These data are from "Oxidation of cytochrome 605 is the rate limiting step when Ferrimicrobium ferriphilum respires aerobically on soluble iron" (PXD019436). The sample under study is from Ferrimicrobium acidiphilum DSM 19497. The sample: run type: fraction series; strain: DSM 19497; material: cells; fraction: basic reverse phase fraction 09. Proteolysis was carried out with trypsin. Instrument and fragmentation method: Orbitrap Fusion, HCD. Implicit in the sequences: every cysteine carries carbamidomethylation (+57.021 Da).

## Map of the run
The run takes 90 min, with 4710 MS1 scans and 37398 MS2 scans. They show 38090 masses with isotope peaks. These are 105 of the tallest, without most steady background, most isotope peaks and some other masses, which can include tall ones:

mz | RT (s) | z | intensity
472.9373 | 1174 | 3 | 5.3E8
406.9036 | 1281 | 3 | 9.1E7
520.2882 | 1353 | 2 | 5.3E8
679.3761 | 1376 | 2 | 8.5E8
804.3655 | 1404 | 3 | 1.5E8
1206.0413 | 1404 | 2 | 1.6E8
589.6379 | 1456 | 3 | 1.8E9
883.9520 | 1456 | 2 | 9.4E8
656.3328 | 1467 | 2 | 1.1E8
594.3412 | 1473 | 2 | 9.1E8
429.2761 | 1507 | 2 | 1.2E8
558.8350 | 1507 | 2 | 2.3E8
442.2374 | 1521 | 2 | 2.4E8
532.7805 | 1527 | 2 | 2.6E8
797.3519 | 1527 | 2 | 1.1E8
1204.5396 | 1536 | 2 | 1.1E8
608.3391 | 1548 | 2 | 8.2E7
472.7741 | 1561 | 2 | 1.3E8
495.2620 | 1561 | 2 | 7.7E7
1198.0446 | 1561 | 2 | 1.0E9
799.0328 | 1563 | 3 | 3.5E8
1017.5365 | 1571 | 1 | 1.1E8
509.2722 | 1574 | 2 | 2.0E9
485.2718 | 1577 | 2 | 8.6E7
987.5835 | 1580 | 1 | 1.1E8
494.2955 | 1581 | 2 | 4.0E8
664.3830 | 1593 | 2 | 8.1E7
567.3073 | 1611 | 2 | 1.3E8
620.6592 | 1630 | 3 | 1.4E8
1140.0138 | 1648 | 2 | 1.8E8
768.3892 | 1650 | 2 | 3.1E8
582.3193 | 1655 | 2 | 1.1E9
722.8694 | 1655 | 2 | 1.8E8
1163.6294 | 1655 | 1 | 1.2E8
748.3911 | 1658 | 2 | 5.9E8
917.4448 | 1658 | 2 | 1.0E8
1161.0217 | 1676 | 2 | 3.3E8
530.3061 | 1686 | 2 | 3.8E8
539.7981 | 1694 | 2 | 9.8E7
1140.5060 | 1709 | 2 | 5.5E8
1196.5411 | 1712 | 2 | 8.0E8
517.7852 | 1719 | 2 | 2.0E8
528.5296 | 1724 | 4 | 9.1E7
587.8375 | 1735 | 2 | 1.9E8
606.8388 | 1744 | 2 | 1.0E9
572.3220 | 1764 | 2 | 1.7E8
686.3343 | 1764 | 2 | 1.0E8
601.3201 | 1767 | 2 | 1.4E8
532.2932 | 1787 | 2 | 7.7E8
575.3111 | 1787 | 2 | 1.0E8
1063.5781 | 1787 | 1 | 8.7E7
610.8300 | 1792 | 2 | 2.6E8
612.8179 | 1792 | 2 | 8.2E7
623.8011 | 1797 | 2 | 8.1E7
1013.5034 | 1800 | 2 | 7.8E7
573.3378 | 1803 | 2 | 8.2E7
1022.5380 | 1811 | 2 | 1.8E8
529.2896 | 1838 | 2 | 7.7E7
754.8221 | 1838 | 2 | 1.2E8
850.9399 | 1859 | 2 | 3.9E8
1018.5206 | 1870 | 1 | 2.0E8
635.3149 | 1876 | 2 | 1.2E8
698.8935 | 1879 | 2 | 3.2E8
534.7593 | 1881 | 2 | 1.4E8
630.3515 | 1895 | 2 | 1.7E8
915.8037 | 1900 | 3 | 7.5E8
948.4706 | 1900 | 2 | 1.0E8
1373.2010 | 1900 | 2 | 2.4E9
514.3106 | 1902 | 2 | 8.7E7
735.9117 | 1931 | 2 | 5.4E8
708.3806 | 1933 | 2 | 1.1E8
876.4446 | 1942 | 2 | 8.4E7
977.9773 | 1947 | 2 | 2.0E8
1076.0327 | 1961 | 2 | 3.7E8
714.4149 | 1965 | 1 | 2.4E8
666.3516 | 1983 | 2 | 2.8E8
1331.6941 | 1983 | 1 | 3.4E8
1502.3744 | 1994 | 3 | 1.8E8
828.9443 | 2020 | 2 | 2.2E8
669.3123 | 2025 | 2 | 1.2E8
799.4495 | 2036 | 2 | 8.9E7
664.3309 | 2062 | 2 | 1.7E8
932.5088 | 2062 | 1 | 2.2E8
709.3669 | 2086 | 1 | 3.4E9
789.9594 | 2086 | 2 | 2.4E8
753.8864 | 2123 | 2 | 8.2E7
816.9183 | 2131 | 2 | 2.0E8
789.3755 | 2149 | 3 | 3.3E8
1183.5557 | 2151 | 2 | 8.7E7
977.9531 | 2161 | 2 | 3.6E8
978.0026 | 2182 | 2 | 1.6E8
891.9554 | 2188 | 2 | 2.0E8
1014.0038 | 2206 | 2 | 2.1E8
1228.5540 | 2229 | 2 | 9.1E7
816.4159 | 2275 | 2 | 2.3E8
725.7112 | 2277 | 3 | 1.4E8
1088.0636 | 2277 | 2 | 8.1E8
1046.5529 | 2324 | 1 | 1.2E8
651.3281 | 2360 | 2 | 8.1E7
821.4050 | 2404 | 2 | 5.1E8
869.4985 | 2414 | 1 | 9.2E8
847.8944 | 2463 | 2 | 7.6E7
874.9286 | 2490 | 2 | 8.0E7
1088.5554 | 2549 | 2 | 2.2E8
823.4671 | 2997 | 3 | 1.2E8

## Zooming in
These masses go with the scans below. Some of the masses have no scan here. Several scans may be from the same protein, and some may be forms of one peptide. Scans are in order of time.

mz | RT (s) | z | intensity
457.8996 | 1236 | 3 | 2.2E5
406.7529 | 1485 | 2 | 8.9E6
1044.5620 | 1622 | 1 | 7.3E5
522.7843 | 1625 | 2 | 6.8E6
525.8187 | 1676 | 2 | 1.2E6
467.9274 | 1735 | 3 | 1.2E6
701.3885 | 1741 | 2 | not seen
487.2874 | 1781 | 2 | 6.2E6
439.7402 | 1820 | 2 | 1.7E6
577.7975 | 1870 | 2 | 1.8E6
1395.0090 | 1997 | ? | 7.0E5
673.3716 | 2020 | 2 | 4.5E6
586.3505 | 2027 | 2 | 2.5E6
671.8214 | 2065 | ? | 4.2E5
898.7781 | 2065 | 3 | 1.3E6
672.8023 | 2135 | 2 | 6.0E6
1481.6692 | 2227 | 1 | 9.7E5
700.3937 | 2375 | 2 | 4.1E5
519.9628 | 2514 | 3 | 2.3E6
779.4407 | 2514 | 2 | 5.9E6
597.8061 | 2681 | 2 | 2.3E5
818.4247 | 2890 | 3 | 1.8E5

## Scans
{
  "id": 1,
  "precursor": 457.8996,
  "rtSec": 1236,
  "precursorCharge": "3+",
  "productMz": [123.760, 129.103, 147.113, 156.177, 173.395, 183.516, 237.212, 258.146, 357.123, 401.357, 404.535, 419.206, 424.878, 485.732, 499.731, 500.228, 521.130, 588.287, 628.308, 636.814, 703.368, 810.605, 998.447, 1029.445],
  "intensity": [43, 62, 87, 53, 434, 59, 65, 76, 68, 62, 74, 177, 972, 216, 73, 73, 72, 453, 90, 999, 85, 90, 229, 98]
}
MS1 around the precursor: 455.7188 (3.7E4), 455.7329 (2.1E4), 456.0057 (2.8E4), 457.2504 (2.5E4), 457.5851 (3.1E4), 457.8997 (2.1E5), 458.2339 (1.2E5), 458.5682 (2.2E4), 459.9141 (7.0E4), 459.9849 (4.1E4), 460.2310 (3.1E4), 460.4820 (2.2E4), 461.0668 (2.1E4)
Call: unidentified

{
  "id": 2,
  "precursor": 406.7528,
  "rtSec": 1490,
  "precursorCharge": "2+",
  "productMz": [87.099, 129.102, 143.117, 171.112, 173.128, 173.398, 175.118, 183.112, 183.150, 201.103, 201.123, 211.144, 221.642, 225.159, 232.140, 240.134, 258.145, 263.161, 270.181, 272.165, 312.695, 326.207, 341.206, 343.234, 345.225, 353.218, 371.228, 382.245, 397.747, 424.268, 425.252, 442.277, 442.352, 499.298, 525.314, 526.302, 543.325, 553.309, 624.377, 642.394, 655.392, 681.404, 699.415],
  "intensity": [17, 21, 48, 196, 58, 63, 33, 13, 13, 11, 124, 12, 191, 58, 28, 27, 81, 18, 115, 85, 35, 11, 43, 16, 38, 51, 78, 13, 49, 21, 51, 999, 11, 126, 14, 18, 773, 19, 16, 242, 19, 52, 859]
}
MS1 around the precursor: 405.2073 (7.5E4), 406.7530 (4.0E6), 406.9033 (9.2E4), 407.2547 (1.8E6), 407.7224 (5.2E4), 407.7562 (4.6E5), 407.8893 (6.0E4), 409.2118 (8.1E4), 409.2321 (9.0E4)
Call: LGVTPLGR, 0.99
Protein: Transport permease protein (FEAC_26420, A0A0D8FRM3)
Annotated peaks:
ion	m/z
y1	175.118
y2	232.140
y3	345.225
y4	442.277
y4++	221.642
y5	543.325
y5++	272.165
y6	642.394
y7	699.415
b2	171.112
b3	270.181
b4	371.228
y4-H2O	424.268
y4-NH3	425.252
y5-H2O	525.314
y5-NH3	526.302
y5-H2O++	263.161
y6-H2O	624.377
y6-H2O++	312.695
y7-H2O	681.404
y7-H2O++	341.206
b4-H2O	353.218
a2	143.117
a4	343.234
precursor-H2O++	397.747
int(VT-CO)	173.128
int(VT-H2O)	183.112
int(PL-CO)	183.150
int(VT)	201.123
int(PL)	211.144
int(GVT-H2O)	240.134
int(GVT)	258.145

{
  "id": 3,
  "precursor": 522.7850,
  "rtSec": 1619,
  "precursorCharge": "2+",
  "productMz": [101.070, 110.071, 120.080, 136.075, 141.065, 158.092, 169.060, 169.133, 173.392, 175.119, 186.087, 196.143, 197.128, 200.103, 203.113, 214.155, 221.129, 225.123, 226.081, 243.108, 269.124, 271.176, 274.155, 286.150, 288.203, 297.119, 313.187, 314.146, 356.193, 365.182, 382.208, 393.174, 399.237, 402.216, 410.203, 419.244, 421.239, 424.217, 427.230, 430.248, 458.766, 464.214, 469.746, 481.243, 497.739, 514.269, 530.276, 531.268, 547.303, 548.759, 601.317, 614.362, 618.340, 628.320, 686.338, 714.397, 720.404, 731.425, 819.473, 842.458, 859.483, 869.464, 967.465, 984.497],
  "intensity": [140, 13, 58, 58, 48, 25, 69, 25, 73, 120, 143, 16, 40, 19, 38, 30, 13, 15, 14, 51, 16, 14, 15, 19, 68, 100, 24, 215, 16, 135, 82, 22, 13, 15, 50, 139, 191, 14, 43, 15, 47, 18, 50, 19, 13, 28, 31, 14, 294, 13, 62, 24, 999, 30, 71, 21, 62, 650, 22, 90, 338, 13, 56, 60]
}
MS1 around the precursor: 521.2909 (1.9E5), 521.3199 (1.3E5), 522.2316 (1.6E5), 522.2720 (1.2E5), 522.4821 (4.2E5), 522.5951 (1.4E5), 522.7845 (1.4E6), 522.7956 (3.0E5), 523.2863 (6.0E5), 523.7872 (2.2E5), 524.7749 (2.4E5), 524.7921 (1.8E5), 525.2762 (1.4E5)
Call: ANQLAQMIR, 0.99
Protein: Proteasome subunit beta (prcB, A0A0D8FX72)
Annotated peaks:
ion	m/z
y1	175.119
y2	288.203
y3	419.244
y4	547.303
y4++	274.155
y5	618.340
y6	731.425
y7	859.483
y7++	430.248
b2	186.087
b3	314.146
b4	427.230
y2-NH3	271.176
y3-NH3	402.216
y4-NH3	530.276
y5-NH3	601.317
y6-NH3	714.397
y7-NH3	842.458
b2-NH3	169.060
b3-NH3	297.119
b4-NH3	410.203
b5-NH3	481.243
a2	158.092
a3	286.150
a4	399.237
precursor-NH3++	514.269
int(AQ)	200.103
int(NQ)	243.108
int(QLA)	313.187
int(NQL)	356.193
imm. Q	101.070

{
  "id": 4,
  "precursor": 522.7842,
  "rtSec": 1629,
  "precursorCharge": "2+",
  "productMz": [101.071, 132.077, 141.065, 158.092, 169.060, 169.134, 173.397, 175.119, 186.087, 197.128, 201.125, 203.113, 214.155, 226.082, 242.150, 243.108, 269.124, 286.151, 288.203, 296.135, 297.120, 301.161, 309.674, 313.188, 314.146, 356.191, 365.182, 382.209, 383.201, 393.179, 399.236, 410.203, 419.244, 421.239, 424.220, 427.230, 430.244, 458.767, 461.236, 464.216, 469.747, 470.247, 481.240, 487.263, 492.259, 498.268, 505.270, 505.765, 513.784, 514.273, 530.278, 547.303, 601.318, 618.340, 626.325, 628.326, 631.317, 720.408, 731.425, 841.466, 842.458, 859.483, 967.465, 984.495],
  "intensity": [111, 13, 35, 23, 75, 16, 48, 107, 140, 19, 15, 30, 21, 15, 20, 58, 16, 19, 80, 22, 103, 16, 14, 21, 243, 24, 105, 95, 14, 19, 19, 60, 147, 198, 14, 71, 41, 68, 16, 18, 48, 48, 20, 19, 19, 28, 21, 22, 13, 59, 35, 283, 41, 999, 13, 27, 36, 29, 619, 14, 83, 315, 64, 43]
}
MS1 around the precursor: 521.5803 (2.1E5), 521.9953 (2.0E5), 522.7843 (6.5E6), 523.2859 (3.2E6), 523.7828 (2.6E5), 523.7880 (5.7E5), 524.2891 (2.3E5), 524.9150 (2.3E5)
Same precursor as scan 3 and at about the same time. Shared peaks include scan 3's y1, y2, y3, y4, y5, y6, y7 and y7++.
Call: ANQLAQMIR, 0.99
Protein: Proteasome subunit beta (prcB, A0A0D8FX72)
Annotated peaks:
ion	m/z
y1	175.119
y2	288.203
y3	419.244
y4	547.303
y5	618.340
y5++	309.674
y6	731.425
y7	859.483
y7++	430.244
y8++	487.263
b2	186.087
b3	314.146
b4	427.230
b5	498.268
b6	626.325
y4-NH3	530.278
y5-NH3	601.318
y5-NH3++	301.161
y7-NH3	842.458
b2-NH3	169.060
b3-H2O	296.135
b3-NH3	297.120
b4-NH3	410.203
b5-NH3	481.240
a2	158.092
a3	286.151
a4	399.236
precursor-H2O++	513.784
precursor-NH3++	514.273
int(QL-CO)	214.155
int(QL)	242.150
int(NQ)	243.108
int(QLA)	313.188
int(NQL)	356.191
imm. Q	101.071

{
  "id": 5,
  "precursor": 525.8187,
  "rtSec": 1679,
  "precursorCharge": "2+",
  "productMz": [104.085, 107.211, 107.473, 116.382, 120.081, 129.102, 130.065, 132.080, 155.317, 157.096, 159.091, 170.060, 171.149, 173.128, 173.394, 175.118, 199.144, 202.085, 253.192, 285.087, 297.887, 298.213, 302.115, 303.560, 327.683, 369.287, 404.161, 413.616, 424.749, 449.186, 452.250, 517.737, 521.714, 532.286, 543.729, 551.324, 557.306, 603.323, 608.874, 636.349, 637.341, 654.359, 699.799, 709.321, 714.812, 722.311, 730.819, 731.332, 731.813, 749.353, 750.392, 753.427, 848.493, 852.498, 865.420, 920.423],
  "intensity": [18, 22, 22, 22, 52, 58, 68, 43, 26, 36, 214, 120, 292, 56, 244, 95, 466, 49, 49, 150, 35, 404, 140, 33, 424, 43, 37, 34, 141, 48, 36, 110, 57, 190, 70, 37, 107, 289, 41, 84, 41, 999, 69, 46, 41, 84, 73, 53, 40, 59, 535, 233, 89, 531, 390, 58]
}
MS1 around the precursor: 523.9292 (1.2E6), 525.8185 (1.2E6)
Call: VVVVPPGIDR, 0.99
Protein: GDP-mannose-dependent alpha-(1-6)-phosphatidylinositol monomannoside mannosyltransferase (pimB1, A0A0D8FXN8)
Annotated peaks:
ion	m/z
y1	175.118
y5	557.306
y6	654.359
y6++	327.683
y7	753.427
y8	852.498
b2	199.144
b3	298.213
y6-H2O	636.349
a2	171.149

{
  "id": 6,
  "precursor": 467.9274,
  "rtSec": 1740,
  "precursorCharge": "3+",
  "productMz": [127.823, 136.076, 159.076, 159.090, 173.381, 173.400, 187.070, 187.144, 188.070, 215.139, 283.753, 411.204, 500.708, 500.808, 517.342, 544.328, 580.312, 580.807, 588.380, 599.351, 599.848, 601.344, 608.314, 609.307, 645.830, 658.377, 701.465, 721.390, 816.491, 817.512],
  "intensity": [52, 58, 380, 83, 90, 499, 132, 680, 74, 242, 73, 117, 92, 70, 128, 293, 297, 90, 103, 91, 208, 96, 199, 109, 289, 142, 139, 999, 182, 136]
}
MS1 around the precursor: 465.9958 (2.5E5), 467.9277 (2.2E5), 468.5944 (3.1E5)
Call: DAQSALDLATLRK, 0.99
Protein: site-specific DNA-methyltransferase (adenine-specific) (hsdM, A0A0D8FU30)
Annotated peaks:
ion	m/z
y4	517.342
y5	588.380
y6	701.465
y7	816.491
y9++	500.808
y10++	544.328
b2	187.070
y11-H2O++	599.351
a2	159.076

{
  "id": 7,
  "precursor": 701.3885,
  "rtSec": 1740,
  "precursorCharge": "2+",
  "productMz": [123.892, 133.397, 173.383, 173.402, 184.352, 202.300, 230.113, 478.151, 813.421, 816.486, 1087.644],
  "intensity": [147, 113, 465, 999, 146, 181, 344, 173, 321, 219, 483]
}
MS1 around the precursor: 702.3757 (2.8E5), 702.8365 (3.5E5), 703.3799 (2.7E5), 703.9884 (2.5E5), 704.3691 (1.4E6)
Call: DAQSALDLATLRK, 0.60
Protein: site-specific DNA-methyltransferase (adenine-specific) (hsdM, A0A0D8FU30), if the peptide is right
Annotated peaks:
ion	m/z
y7	816.486
y10	1087.644

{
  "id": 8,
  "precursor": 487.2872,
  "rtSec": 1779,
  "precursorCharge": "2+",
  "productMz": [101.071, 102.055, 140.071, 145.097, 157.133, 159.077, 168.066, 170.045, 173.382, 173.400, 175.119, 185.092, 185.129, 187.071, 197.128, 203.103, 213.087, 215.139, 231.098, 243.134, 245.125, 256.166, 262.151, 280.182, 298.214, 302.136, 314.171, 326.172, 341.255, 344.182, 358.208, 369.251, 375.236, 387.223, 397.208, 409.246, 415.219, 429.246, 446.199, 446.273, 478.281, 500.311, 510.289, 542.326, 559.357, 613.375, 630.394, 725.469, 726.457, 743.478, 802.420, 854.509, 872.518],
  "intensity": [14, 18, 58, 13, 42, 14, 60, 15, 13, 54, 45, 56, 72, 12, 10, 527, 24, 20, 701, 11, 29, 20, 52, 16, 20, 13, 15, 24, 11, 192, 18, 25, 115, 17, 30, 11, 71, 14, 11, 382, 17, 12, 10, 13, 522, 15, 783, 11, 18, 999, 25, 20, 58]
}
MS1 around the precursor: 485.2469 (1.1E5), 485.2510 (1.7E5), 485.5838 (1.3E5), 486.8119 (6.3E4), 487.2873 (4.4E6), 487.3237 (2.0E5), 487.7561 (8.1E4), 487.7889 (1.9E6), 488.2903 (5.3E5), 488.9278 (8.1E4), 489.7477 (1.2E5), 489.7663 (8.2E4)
Call: TELALALSR, 0.99
Protein: AAA domain (Dynein-like subfamily) (FEAC_06370, A0A0D8FW56)
Annotated peaks:
ion	m/z
y1	175.119
y2	262.151
y3	375.236
y4	446.273
y5	559.357
y5++	280.182
y6	630.394
y7	743.478
y8	872.518
b2	231.098
b3	344.182
b4	415.219
y2-NH3	245.125
y3-NH3	358.208
y4-NH3	429.246
y5-NH3	542.326
y7-H2O	725.469
y7-NH3	726.457
y8-H2O	854.509
b2-H2O	213.087
b3-H2O	326.172
b4-H2O	397.208
b5-H2O	510.289
a2	203.103
a4	387.223
precursor-H2O++	478.281
int(LA-CO)	157.133
int(LA)	185.129
int(EL-CO)	215.139
int(EL)	243.134
int(ALA)	256.166
int(LAL)	298.214
int(ELA)	314.171
int(LALA)	369.251
imm. E	102.055

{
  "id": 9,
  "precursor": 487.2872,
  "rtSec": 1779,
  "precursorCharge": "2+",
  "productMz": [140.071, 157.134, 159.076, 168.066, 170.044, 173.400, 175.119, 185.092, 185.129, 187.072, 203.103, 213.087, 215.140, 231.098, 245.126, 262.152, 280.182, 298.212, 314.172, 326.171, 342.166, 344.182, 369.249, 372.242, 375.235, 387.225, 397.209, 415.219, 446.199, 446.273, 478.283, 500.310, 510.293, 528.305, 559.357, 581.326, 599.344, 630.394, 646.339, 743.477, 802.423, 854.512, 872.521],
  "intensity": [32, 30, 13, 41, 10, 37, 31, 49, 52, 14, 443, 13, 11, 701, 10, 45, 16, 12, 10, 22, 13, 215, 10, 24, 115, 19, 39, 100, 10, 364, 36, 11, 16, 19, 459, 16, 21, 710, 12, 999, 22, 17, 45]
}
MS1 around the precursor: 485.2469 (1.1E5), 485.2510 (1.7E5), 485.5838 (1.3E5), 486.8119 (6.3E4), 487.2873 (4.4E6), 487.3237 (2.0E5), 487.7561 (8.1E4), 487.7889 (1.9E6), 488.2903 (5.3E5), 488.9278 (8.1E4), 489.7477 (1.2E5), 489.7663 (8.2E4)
The same precursor as scan 8 and at about the same time. Recurring here: that scan's y2, y3, y4, y5, y5++, y6, y7 and y8.
Call: TELALALSR, 0.99
Protein: AAA domain (Dynein-like subfamily) (FEAC_06370, A0A0D8FW56)
Annotated peaks:
ion	m/z
y1	175.119
y2	262.152
y3	375.235
y4	446.273
y5	559.357
y5++	280.182
y6	630.394
y7	743.477
y7++	372.242
y8	872.521
b2	231.098
b3	344.182
b4	415.219
b5	528.305
b6	599.344
y2-NH3	245.126
y8-H2O	854.512
b2-H2O	213.087
b3-H2O	326.171
b4-H2O	397.209
b5-H2O	510.293
b6-H2O	581.326
a2	203.103
a4	387.225
a5	500.310
precursor-H2O++	478.283
int(LA-CO)	157.134
int(LA)	185.129
int(LAL)	298.212
int(ELA)	314.172
int(LALA)	369.249

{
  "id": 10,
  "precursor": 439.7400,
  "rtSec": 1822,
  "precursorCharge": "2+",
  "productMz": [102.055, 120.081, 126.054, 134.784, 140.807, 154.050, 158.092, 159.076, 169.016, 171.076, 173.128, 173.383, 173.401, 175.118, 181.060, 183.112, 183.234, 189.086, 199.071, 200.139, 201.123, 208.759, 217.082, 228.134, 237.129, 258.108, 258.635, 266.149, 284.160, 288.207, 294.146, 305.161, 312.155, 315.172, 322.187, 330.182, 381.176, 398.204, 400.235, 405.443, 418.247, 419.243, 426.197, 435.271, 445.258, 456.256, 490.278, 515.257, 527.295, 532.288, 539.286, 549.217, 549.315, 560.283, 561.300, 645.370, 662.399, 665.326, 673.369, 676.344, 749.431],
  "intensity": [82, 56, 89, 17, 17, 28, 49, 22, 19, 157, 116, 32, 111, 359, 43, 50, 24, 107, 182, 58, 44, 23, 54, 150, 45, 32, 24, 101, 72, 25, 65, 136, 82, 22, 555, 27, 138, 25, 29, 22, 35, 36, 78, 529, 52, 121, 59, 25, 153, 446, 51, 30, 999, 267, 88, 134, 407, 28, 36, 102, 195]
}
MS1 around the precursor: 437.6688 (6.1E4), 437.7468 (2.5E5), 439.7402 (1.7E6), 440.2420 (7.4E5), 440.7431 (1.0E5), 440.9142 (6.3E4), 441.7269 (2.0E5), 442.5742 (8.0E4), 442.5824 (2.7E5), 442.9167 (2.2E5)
Call: ESLNLFR, 0.99
Protein: Dihydroorotase (pyrC, A0A0D8FVS4)
Annotated peaks:
ion	m/z
y1	175.118
y2	322.187
y3	435.271
y4	549.315
y5	662.399
y6	749.431
b2	217.082
y1-NH3	158.092
y2-NH3	305.161
y3-NH3	418.247
y4-NH3	532.288
y5-NH3	645.370
b2-H2O	199.071
b3-H2O	312.155
b4-H2O	426.197
b5-H2O	539.286
a1	102.055
a2	189.086
int(SL-CO)	173.128
int(SL-H2O)	183.112
int(LN-CO)	200.139
int(SL)	201.123
int(LN)	228.134
imm. F	120.081

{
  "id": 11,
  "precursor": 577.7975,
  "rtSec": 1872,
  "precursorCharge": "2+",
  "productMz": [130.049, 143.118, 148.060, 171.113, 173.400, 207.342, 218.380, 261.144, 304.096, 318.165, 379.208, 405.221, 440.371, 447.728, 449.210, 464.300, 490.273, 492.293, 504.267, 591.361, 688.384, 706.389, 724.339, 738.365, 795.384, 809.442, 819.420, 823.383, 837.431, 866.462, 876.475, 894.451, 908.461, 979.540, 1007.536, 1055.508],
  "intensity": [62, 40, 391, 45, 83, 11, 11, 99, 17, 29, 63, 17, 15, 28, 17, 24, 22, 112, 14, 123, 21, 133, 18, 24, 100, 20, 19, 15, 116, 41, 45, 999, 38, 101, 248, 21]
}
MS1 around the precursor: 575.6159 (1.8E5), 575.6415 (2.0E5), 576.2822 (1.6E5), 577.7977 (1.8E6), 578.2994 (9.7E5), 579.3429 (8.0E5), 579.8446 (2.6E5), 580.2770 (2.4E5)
Call: VAAHLVDMGLE, 0.99
Protein: site-specific DNA-methyltransferase (adenine-specific) (hsdM, A0A0D8FU30)
Annotated peaks:
ion	m/z
y1	148.060
y2	261.144
y3	318.165
y4	449.210
y10	1055.508
b2	171.113
b4	379.208
b5	492.293
b6	591.361
b7	706.389
b8	837.431
b9	894.451
b9++	447.728
b10	1007.536
b10++	504.267
y1-H2O	130.049
b7-H2O	688.384
b8-H2O	819.420
a2	143.118
a5	464.300
a10	979.540
int(DMG)	304.096

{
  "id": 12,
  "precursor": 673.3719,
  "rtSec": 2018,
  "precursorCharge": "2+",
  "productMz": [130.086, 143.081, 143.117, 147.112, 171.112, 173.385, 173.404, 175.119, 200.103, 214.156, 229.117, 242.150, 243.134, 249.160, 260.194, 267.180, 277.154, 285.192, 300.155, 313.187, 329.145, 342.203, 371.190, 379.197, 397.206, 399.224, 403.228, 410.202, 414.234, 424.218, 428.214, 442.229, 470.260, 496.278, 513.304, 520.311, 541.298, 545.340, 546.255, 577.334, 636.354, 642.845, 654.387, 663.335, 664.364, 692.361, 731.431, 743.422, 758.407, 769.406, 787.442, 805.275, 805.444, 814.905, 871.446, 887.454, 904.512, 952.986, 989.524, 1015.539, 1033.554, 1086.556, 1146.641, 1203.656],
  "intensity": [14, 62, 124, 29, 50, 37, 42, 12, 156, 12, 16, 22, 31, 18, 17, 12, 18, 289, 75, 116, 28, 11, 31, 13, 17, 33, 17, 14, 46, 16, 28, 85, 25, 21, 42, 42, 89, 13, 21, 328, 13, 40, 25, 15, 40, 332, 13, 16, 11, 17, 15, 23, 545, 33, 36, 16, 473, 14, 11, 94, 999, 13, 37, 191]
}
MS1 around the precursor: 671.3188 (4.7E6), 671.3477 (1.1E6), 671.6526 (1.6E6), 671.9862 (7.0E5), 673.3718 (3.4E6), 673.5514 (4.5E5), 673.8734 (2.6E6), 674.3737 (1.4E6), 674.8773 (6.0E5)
Call: AAGIQ[Deamidated]VIDGPYLK, 0.99
Protein: Malyl-CoA lyase (mcl1, A0A0D8FWP4)
Annotated peaks:
ion	m/z
y1	147.112
y2	260.194
y4	520.311
y5	577.334
y6	692.361
y7	805.444
y7++	403.228
y8	904.512
y9	1033.554
y10	1146.641
y11	1203.656
b2	143.081
b3	200.103
b4	313.187
b5	442.229
b6	541.298
b7	654.387
b8	769.406
b11	1086.556
y1-NH3	130.086
y7-H2O	787.442
y9-H2O	1015.539
b5-H2O	424.218
a4	285.192
a5	414.234
a6	513.304
precursor-H2O++	664.364
int(GI-CO)	143.117
int(GI)	171.112
int(Q[Deamidated]V)	229.117
int(AGI)	242.150
int(IQ[Deamidated])	243.134
int(YL-CO)	249.160
int(YL)	277.154
int(GIQ[Deamidated])	300.155
int(IQ[Deamidated]V)	342.203
int(AGIQ[Deamidated])	371.190
int(GIQ[Deamidated]V)	399.224

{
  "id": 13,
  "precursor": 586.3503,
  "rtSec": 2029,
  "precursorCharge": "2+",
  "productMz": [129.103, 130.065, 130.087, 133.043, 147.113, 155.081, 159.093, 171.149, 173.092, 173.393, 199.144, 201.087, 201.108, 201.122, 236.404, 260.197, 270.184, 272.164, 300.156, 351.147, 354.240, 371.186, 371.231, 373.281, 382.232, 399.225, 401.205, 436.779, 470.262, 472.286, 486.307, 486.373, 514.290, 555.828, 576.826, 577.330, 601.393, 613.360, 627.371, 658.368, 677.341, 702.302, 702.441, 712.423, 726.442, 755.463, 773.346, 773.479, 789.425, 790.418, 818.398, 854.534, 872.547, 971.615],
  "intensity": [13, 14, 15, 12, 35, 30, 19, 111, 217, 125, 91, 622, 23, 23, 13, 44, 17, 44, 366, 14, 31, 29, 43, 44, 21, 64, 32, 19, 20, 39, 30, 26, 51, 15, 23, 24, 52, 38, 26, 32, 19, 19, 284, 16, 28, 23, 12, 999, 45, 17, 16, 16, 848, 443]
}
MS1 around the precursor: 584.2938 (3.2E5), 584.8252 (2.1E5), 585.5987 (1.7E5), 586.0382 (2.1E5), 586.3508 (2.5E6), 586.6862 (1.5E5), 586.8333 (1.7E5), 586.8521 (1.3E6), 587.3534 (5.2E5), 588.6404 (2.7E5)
Call: AEVVATDLLLK, 0.99
Protein: Malyl-CoA lyase (mcl1, A0A0D8FWP4)
Annotated peaks:
ion	m/z
y1	147.113
y2	260.197
y3	373.281
y5	601.393
y6	702.441
y7	773.479
y8	872.547
y8++	436.779
y9	971.615
y9++	486.307
b2	201.087
b3	300.156
b4	399.225
b5	470.262
y1-H2O	129.103
y1-NH3	130.087
y7-H2O	755.463
y8-H2O	854.534
a2	173.092
a3	272.164
a4	371.231
int(VV-CO)	171.149
int(VV)	199.144
int(VVA)	270.184
int(ATDL)	401.205

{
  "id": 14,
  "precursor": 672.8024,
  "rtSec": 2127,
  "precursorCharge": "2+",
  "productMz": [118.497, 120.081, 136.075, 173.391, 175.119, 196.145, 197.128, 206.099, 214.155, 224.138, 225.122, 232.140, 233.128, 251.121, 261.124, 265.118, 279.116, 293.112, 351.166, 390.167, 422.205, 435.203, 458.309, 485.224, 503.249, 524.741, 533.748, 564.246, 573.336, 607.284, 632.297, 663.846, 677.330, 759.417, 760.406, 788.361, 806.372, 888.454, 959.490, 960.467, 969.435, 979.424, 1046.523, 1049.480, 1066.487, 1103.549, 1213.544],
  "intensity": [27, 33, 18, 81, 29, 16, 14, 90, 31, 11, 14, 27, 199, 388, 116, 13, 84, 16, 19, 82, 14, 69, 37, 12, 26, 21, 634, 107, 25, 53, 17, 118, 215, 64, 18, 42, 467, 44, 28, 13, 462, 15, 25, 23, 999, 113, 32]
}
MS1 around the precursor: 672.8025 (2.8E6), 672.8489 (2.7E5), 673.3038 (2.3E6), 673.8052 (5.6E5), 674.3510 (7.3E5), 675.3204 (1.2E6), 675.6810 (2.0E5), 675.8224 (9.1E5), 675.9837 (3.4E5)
Call: MFPYELEMER, 0.99
Protein: Glutathione peroxidase (gpx1, A0A0D8FS71)
Annotated peaks:
ion	m/z
y1	175.119
y3	435.203
y4	564.246
y5	677.330
y6	806.372
y7	969.435
y7++	485.224
y8	1066.487
y8++	533.748
y9++	607.284
b2	279.116
y6-H2O	788.361
y8-H2O++	524.741
a2	251.121
int(PY-CO)	233.128
int(PY)	261.124
int(YE-CO)	265.118
int(YE)	293.112
int(PYE)	390.167
int(PYEL)	503.249
int(PYELE)	632.297
imm. F	120.081
imm. Y	136.075

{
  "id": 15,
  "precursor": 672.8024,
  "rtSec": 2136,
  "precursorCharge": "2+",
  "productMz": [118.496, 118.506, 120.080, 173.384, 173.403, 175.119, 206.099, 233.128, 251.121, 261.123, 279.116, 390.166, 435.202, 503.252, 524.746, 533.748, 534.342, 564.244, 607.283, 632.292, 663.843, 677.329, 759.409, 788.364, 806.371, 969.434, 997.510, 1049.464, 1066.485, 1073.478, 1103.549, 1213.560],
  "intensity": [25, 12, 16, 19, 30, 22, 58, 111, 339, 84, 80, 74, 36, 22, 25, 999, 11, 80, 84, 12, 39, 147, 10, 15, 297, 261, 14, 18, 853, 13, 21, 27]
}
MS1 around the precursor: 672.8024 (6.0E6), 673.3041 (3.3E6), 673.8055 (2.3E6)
Same precursor as scan 14 and at about the same time. Recurring here: that scan's y3, y4, y5, y6, y7, y8, y8++ and y9++.
Call: MFPYELEMER, 0.99
Protein: Glutathione peroxidase (gpx1, A0A0D8FS71)
Annotated peaks:
ion	m/z
y1	175.119
y3	435.202
y4	564.244
y5	677.329
y6	806.371
y7	969.434
y8	1066.485
y8++	533.748
y9	1213.560
y9++	607.283
b2	279.116
y6-H2O	788.364
y8-NH3	1049.464
y8-H2O++	524.746
a2	251.121
int(PY-CO)	233.128
int(PY)	261.123
int(PYE)	390.166
int(PYEL)	503.252
int(PYELE)	632.292
imm. F	120.080

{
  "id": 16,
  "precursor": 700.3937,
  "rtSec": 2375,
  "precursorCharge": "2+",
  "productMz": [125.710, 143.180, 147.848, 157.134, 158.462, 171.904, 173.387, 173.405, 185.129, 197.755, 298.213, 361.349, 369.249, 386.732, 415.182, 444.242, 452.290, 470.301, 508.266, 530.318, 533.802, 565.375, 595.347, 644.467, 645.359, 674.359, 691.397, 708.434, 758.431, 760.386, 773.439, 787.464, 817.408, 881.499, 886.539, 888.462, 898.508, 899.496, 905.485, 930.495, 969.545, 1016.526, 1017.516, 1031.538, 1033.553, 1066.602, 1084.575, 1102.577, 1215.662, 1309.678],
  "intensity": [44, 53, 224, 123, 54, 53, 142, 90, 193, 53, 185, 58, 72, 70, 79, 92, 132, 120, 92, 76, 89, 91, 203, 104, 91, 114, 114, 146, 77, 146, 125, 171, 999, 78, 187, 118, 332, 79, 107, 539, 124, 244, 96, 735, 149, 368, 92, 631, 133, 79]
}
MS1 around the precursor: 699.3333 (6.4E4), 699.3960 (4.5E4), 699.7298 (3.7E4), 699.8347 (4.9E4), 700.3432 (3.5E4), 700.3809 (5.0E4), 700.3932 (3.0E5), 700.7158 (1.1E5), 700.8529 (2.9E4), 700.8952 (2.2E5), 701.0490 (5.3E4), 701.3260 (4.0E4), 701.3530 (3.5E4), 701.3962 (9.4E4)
Call: ALIATLGDDLLER, 0.99
Protein: site-specific DNA-methyltransferase (adenine-specific) (hsdM, A0A0D8FU30)
Annotated peaks:
ion	m/z
y5	645.359
y6	760.386
y7	817.408
y8	930.495
y9	1031.538
y10	1102.577
y11	1215.662
b2	185.129
b3	298.213
b4	369.249
b5	470.301
y10-H2O	1084.575
b5-H2O	452.290
b6-H2O	565.375
a2	157.134

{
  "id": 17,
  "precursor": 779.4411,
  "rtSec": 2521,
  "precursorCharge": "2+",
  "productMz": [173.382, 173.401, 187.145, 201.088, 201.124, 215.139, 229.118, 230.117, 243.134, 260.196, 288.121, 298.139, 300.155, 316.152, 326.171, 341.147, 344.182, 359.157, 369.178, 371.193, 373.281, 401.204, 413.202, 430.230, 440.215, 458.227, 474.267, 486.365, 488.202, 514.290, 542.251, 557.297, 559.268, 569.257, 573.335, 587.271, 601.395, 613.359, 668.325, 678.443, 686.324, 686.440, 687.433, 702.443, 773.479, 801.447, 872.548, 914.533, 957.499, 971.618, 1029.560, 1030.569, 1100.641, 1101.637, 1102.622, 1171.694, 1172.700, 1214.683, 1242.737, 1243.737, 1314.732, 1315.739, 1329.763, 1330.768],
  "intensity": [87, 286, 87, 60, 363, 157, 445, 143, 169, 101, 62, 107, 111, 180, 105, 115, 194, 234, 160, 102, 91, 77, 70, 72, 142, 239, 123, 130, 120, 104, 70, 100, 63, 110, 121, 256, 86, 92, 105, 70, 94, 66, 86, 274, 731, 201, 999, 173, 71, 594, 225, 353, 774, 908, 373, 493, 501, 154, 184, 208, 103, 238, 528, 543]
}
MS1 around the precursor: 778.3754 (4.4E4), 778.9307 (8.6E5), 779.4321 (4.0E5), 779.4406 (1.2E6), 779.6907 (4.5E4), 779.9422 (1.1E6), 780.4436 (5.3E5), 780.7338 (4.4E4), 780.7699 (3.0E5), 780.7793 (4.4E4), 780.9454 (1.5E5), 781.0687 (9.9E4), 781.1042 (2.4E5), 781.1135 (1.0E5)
Against scan 13, the neutral mass is about 386.18 Da heavier. The peaks in common include that scan's y2, y3, y5, y6, y7, y8 and y9. Moved by the same mass: that scan's b2 to 587.271 (b6 here).
Call: VQ[Deamidated]SAAEVVATDLLLK, 0.98
Protein: Malyl-CoA lyase (mcl1, A0A0D8FWP4)
Annotated peaks:
ion	m/z
y2	260.196
y3	373.281
y4	486.365
y5	601.395
y6	702.443
y7	773.479
y8	872.548
y9	971.618
y11	1171.694
y12	1242.737
y13	1329.763
b2	229.118
b3	316.152
b5	458.227
b6	587.271
b10	957.499
y12-NH3++	613.359
b3-H2O	298.139
b4-H2O	369.178
b5-H2O	440.215
b6-H2O	569.257
b7-H2O	668.325
a2	201.124
a5	430.230
int(AE)	201.088
int(Q[Deamidated]SA)	288.121
int(AEV)	300.155
int(Q[Deamidated]SAA)	359.157
int(AAEV)	371.193
int(ATDL)	401.204
y11 isotope	1172.700
y12 isotope	1243.737
y13 isotope	1330.768

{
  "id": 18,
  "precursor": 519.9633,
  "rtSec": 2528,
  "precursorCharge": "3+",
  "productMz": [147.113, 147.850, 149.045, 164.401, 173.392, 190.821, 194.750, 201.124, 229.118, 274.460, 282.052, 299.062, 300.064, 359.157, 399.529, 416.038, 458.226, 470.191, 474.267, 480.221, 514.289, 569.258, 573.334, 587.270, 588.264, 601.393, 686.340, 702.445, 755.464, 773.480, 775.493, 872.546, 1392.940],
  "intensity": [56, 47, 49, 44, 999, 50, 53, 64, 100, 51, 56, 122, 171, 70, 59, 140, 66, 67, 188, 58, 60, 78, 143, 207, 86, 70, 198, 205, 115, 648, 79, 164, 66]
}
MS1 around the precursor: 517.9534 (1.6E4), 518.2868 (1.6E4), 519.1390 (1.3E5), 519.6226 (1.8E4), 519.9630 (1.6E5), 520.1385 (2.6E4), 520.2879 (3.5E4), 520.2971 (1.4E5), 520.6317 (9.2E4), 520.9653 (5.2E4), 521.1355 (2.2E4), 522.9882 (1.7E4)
Same neutral mass as scan 17, in a different charge state and at about the same time. Shared peaks include that scan's b2, b5, b6, y5, y6, y7 and y8.
Call: VQ[Deamidated]SAAEVVATDLLLK, 0.98
Protein: Malyl-CoA lyase (mcl1, A0A0D8FWP4)
Annotated peaks:
ion	m/z
y1	147.113
y5	601.393
y6	702.445
y7	773.480
y8	872.546
b2	229.118
b5	458.226
b6	587.270
b7	686.340
y7-H2O	755.464
b6-H2O	569.258
a2	201.124
precursor-NH3+++	514.289
int(Q[Deamidated]SAA)	359.157

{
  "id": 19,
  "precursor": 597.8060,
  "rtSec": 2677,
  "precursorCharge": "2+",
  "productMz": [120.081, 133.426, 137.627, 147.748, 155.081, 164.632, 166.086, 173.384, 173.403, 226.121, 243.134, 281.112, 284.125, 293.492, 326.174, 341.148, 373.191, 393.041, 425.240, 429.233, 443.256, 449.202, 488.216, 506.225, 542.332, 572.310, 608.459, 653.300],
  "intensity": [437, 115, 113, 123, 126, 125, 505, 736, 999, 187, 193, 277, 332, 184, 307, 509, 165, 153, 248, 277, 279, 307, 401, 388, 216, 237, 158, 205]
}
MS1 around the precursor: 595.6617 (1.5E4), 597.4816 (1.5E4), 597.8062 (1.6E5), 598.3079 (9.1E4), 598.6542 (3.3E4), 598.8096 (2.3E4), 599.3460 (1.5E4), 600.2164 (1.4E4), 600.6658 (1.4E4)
Call: IETVVFGPADF, 0.99
Protein: Malyl-CoA lyase (mcl1, A0A0D8FWP4)
Annotated peaks:
ion	m/z
y1	166.086
y2	281.112
y4	449.202
y5	506.225
y6	653.300
b2	243.134
b4	443.256
y5-H2O	488.216
b3-H2O	326.174
b4-H2O	425.240
int(GP)	155.081
int(GPA)	226.121
int(PAD)	284.125
int(GPAD)	341.148
int(ETVV)	429.233
imm. F	120.081

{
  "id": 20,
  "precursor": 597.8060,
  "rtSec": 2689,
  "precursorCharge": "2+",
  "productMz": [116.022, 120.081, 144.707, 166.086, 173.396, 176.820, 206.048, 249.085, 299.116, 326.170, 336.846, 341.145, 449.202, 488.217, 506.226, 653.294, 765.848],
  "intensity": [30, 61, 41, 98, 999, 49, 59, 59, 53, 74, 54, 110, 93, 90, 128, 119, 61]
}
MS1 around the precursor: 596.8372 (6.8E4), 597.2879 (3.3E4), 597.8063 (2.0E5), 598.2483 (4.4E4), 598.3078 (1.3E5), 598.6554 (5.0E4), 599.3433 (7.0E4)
Same precursor as scan 19 and at about the same time. The peaks in common include that scan's y1, y4, y5 and y6.
Call: IETVVFGPADF, 0.90
Protein: Malyl-CoA lyase (mcl1, A0A0D8FWP4)
Annotated peaks:
ion	m/z
y1	166.086
y4	449.202
y5	506.226
y6	653.294
y5-H2O	488.217
b3-H2O	326.170
int(GPAD)	341.145
imm. F	120.081

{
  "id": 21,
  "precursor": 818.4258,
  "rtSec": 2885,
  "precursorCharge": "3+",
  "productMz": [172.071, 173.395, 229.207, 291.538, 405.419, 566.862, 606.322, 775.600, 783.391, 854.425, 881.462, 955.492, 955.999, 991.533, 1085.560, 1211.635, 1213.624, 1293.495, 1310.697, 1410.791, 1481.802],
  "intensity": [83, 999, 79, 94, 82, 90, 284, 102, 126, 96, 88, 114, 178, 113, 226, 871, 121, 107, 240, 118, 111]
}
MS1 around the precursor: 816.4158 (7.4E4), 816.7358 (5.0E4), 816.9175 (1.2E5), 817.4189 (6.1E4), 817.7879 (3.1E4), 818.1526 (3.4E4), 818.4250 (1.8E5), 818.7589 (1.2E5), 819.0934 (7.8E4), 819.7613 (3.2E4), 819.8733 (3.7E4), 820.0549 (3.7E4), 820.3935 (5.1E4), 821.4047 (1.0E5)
Call: GNLGMAMQGLAVVPLFAGWDLHR, 0.90
Protein: Proteasome subunit beta (prcB, A0A0D8FX72)
Annotated peaks:
ion	m/z
y6	783.391
y7	854.425
y10	1211.635
y10++	606.322
y11	1310.697
y17++	955.492
b2	172.071
y16-NH3++	881.462
y17++ isotope	955.999

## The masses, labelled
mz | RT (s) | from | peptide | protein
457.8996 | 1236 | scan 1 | not assigned | -
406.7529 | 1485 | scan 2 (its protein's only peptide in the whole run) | LGVTPLGR | Transport permease protein (A0A0D8FRM3) (rests on one peptide)
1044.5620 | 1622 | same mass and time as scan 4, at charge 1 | ANQLAQMIR | prcB
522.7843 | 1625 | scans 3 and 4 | ANQLAQMIR | prcB
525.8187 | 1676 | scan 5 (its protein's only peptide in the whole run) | VVVVPPGIDR | pimB1 (rests on one peptide)
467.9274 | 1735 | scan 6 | DAQSALDLATLRK | hsdM
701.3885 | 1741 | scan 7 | DAQSALDLATLRK (uncertain) | hsdM, if the peptide is right
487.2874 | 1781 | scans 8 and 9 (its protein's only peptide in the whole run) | TELALALSR | AAA domain (Dynein-like subfamily) (A0A0D8FW56) (rests on one peptide)
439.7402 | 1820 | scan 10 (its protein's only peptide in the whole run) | ESLNLFR | pyrC (rests on one peptide)
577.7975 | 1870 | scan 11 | VAAHLVDMGLE | hsdM
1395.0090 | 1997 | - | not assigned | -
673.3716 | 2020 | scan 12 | AAGIQ[Deamidated]VIDGPYLK | mcl1
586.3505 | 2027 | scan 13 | AEVVATDLLLK | mcl1
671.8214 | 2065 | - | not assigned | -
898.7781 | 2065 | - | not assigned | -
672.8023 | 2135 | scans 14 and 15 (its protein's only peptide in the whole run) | MFPYELEMER | gpx1 (rests on one peptide)
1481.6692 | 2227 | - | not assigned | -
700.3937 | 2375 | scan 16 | ALIATLGDDLLER | hsdM
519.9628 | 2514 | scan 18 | VQ[Deamidated]SAAEVVATDLLLK | mcl1
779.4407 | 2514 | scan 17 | VQ[Deamidated]SAAEVVATDLLLK | mcl1
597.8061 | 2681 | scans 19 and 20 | IETVVFGPADF | mcl1
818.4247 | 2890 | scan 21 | GNLGMAMQGLAVVPLFAGWDLHR | prcB

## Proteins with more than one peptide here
- Scans 3, 4 and 21: 2 peptides of Proteasome subunit beta (prcB, A0A0D8FX72). These scans cover residues 126-157 of its 269 residues.
- Scans 6, 11 and 16: 3 peptides of site-specific DNA-methyltransferase (adenine-specific) (hsdM, A0A0D8FU30). These scans cover residues 537-549, 722-734 and 800-810 of its 810 residues. Scan 7 may belong here too.
- Scans 12, 13, 17, 18, 19 and 20: 4 peptides of Malyl-CoA lyase (mcl1, A0A0D8FWP4). These scans cover residues 104-118, 156-166 and 202-214 of its 313 residues.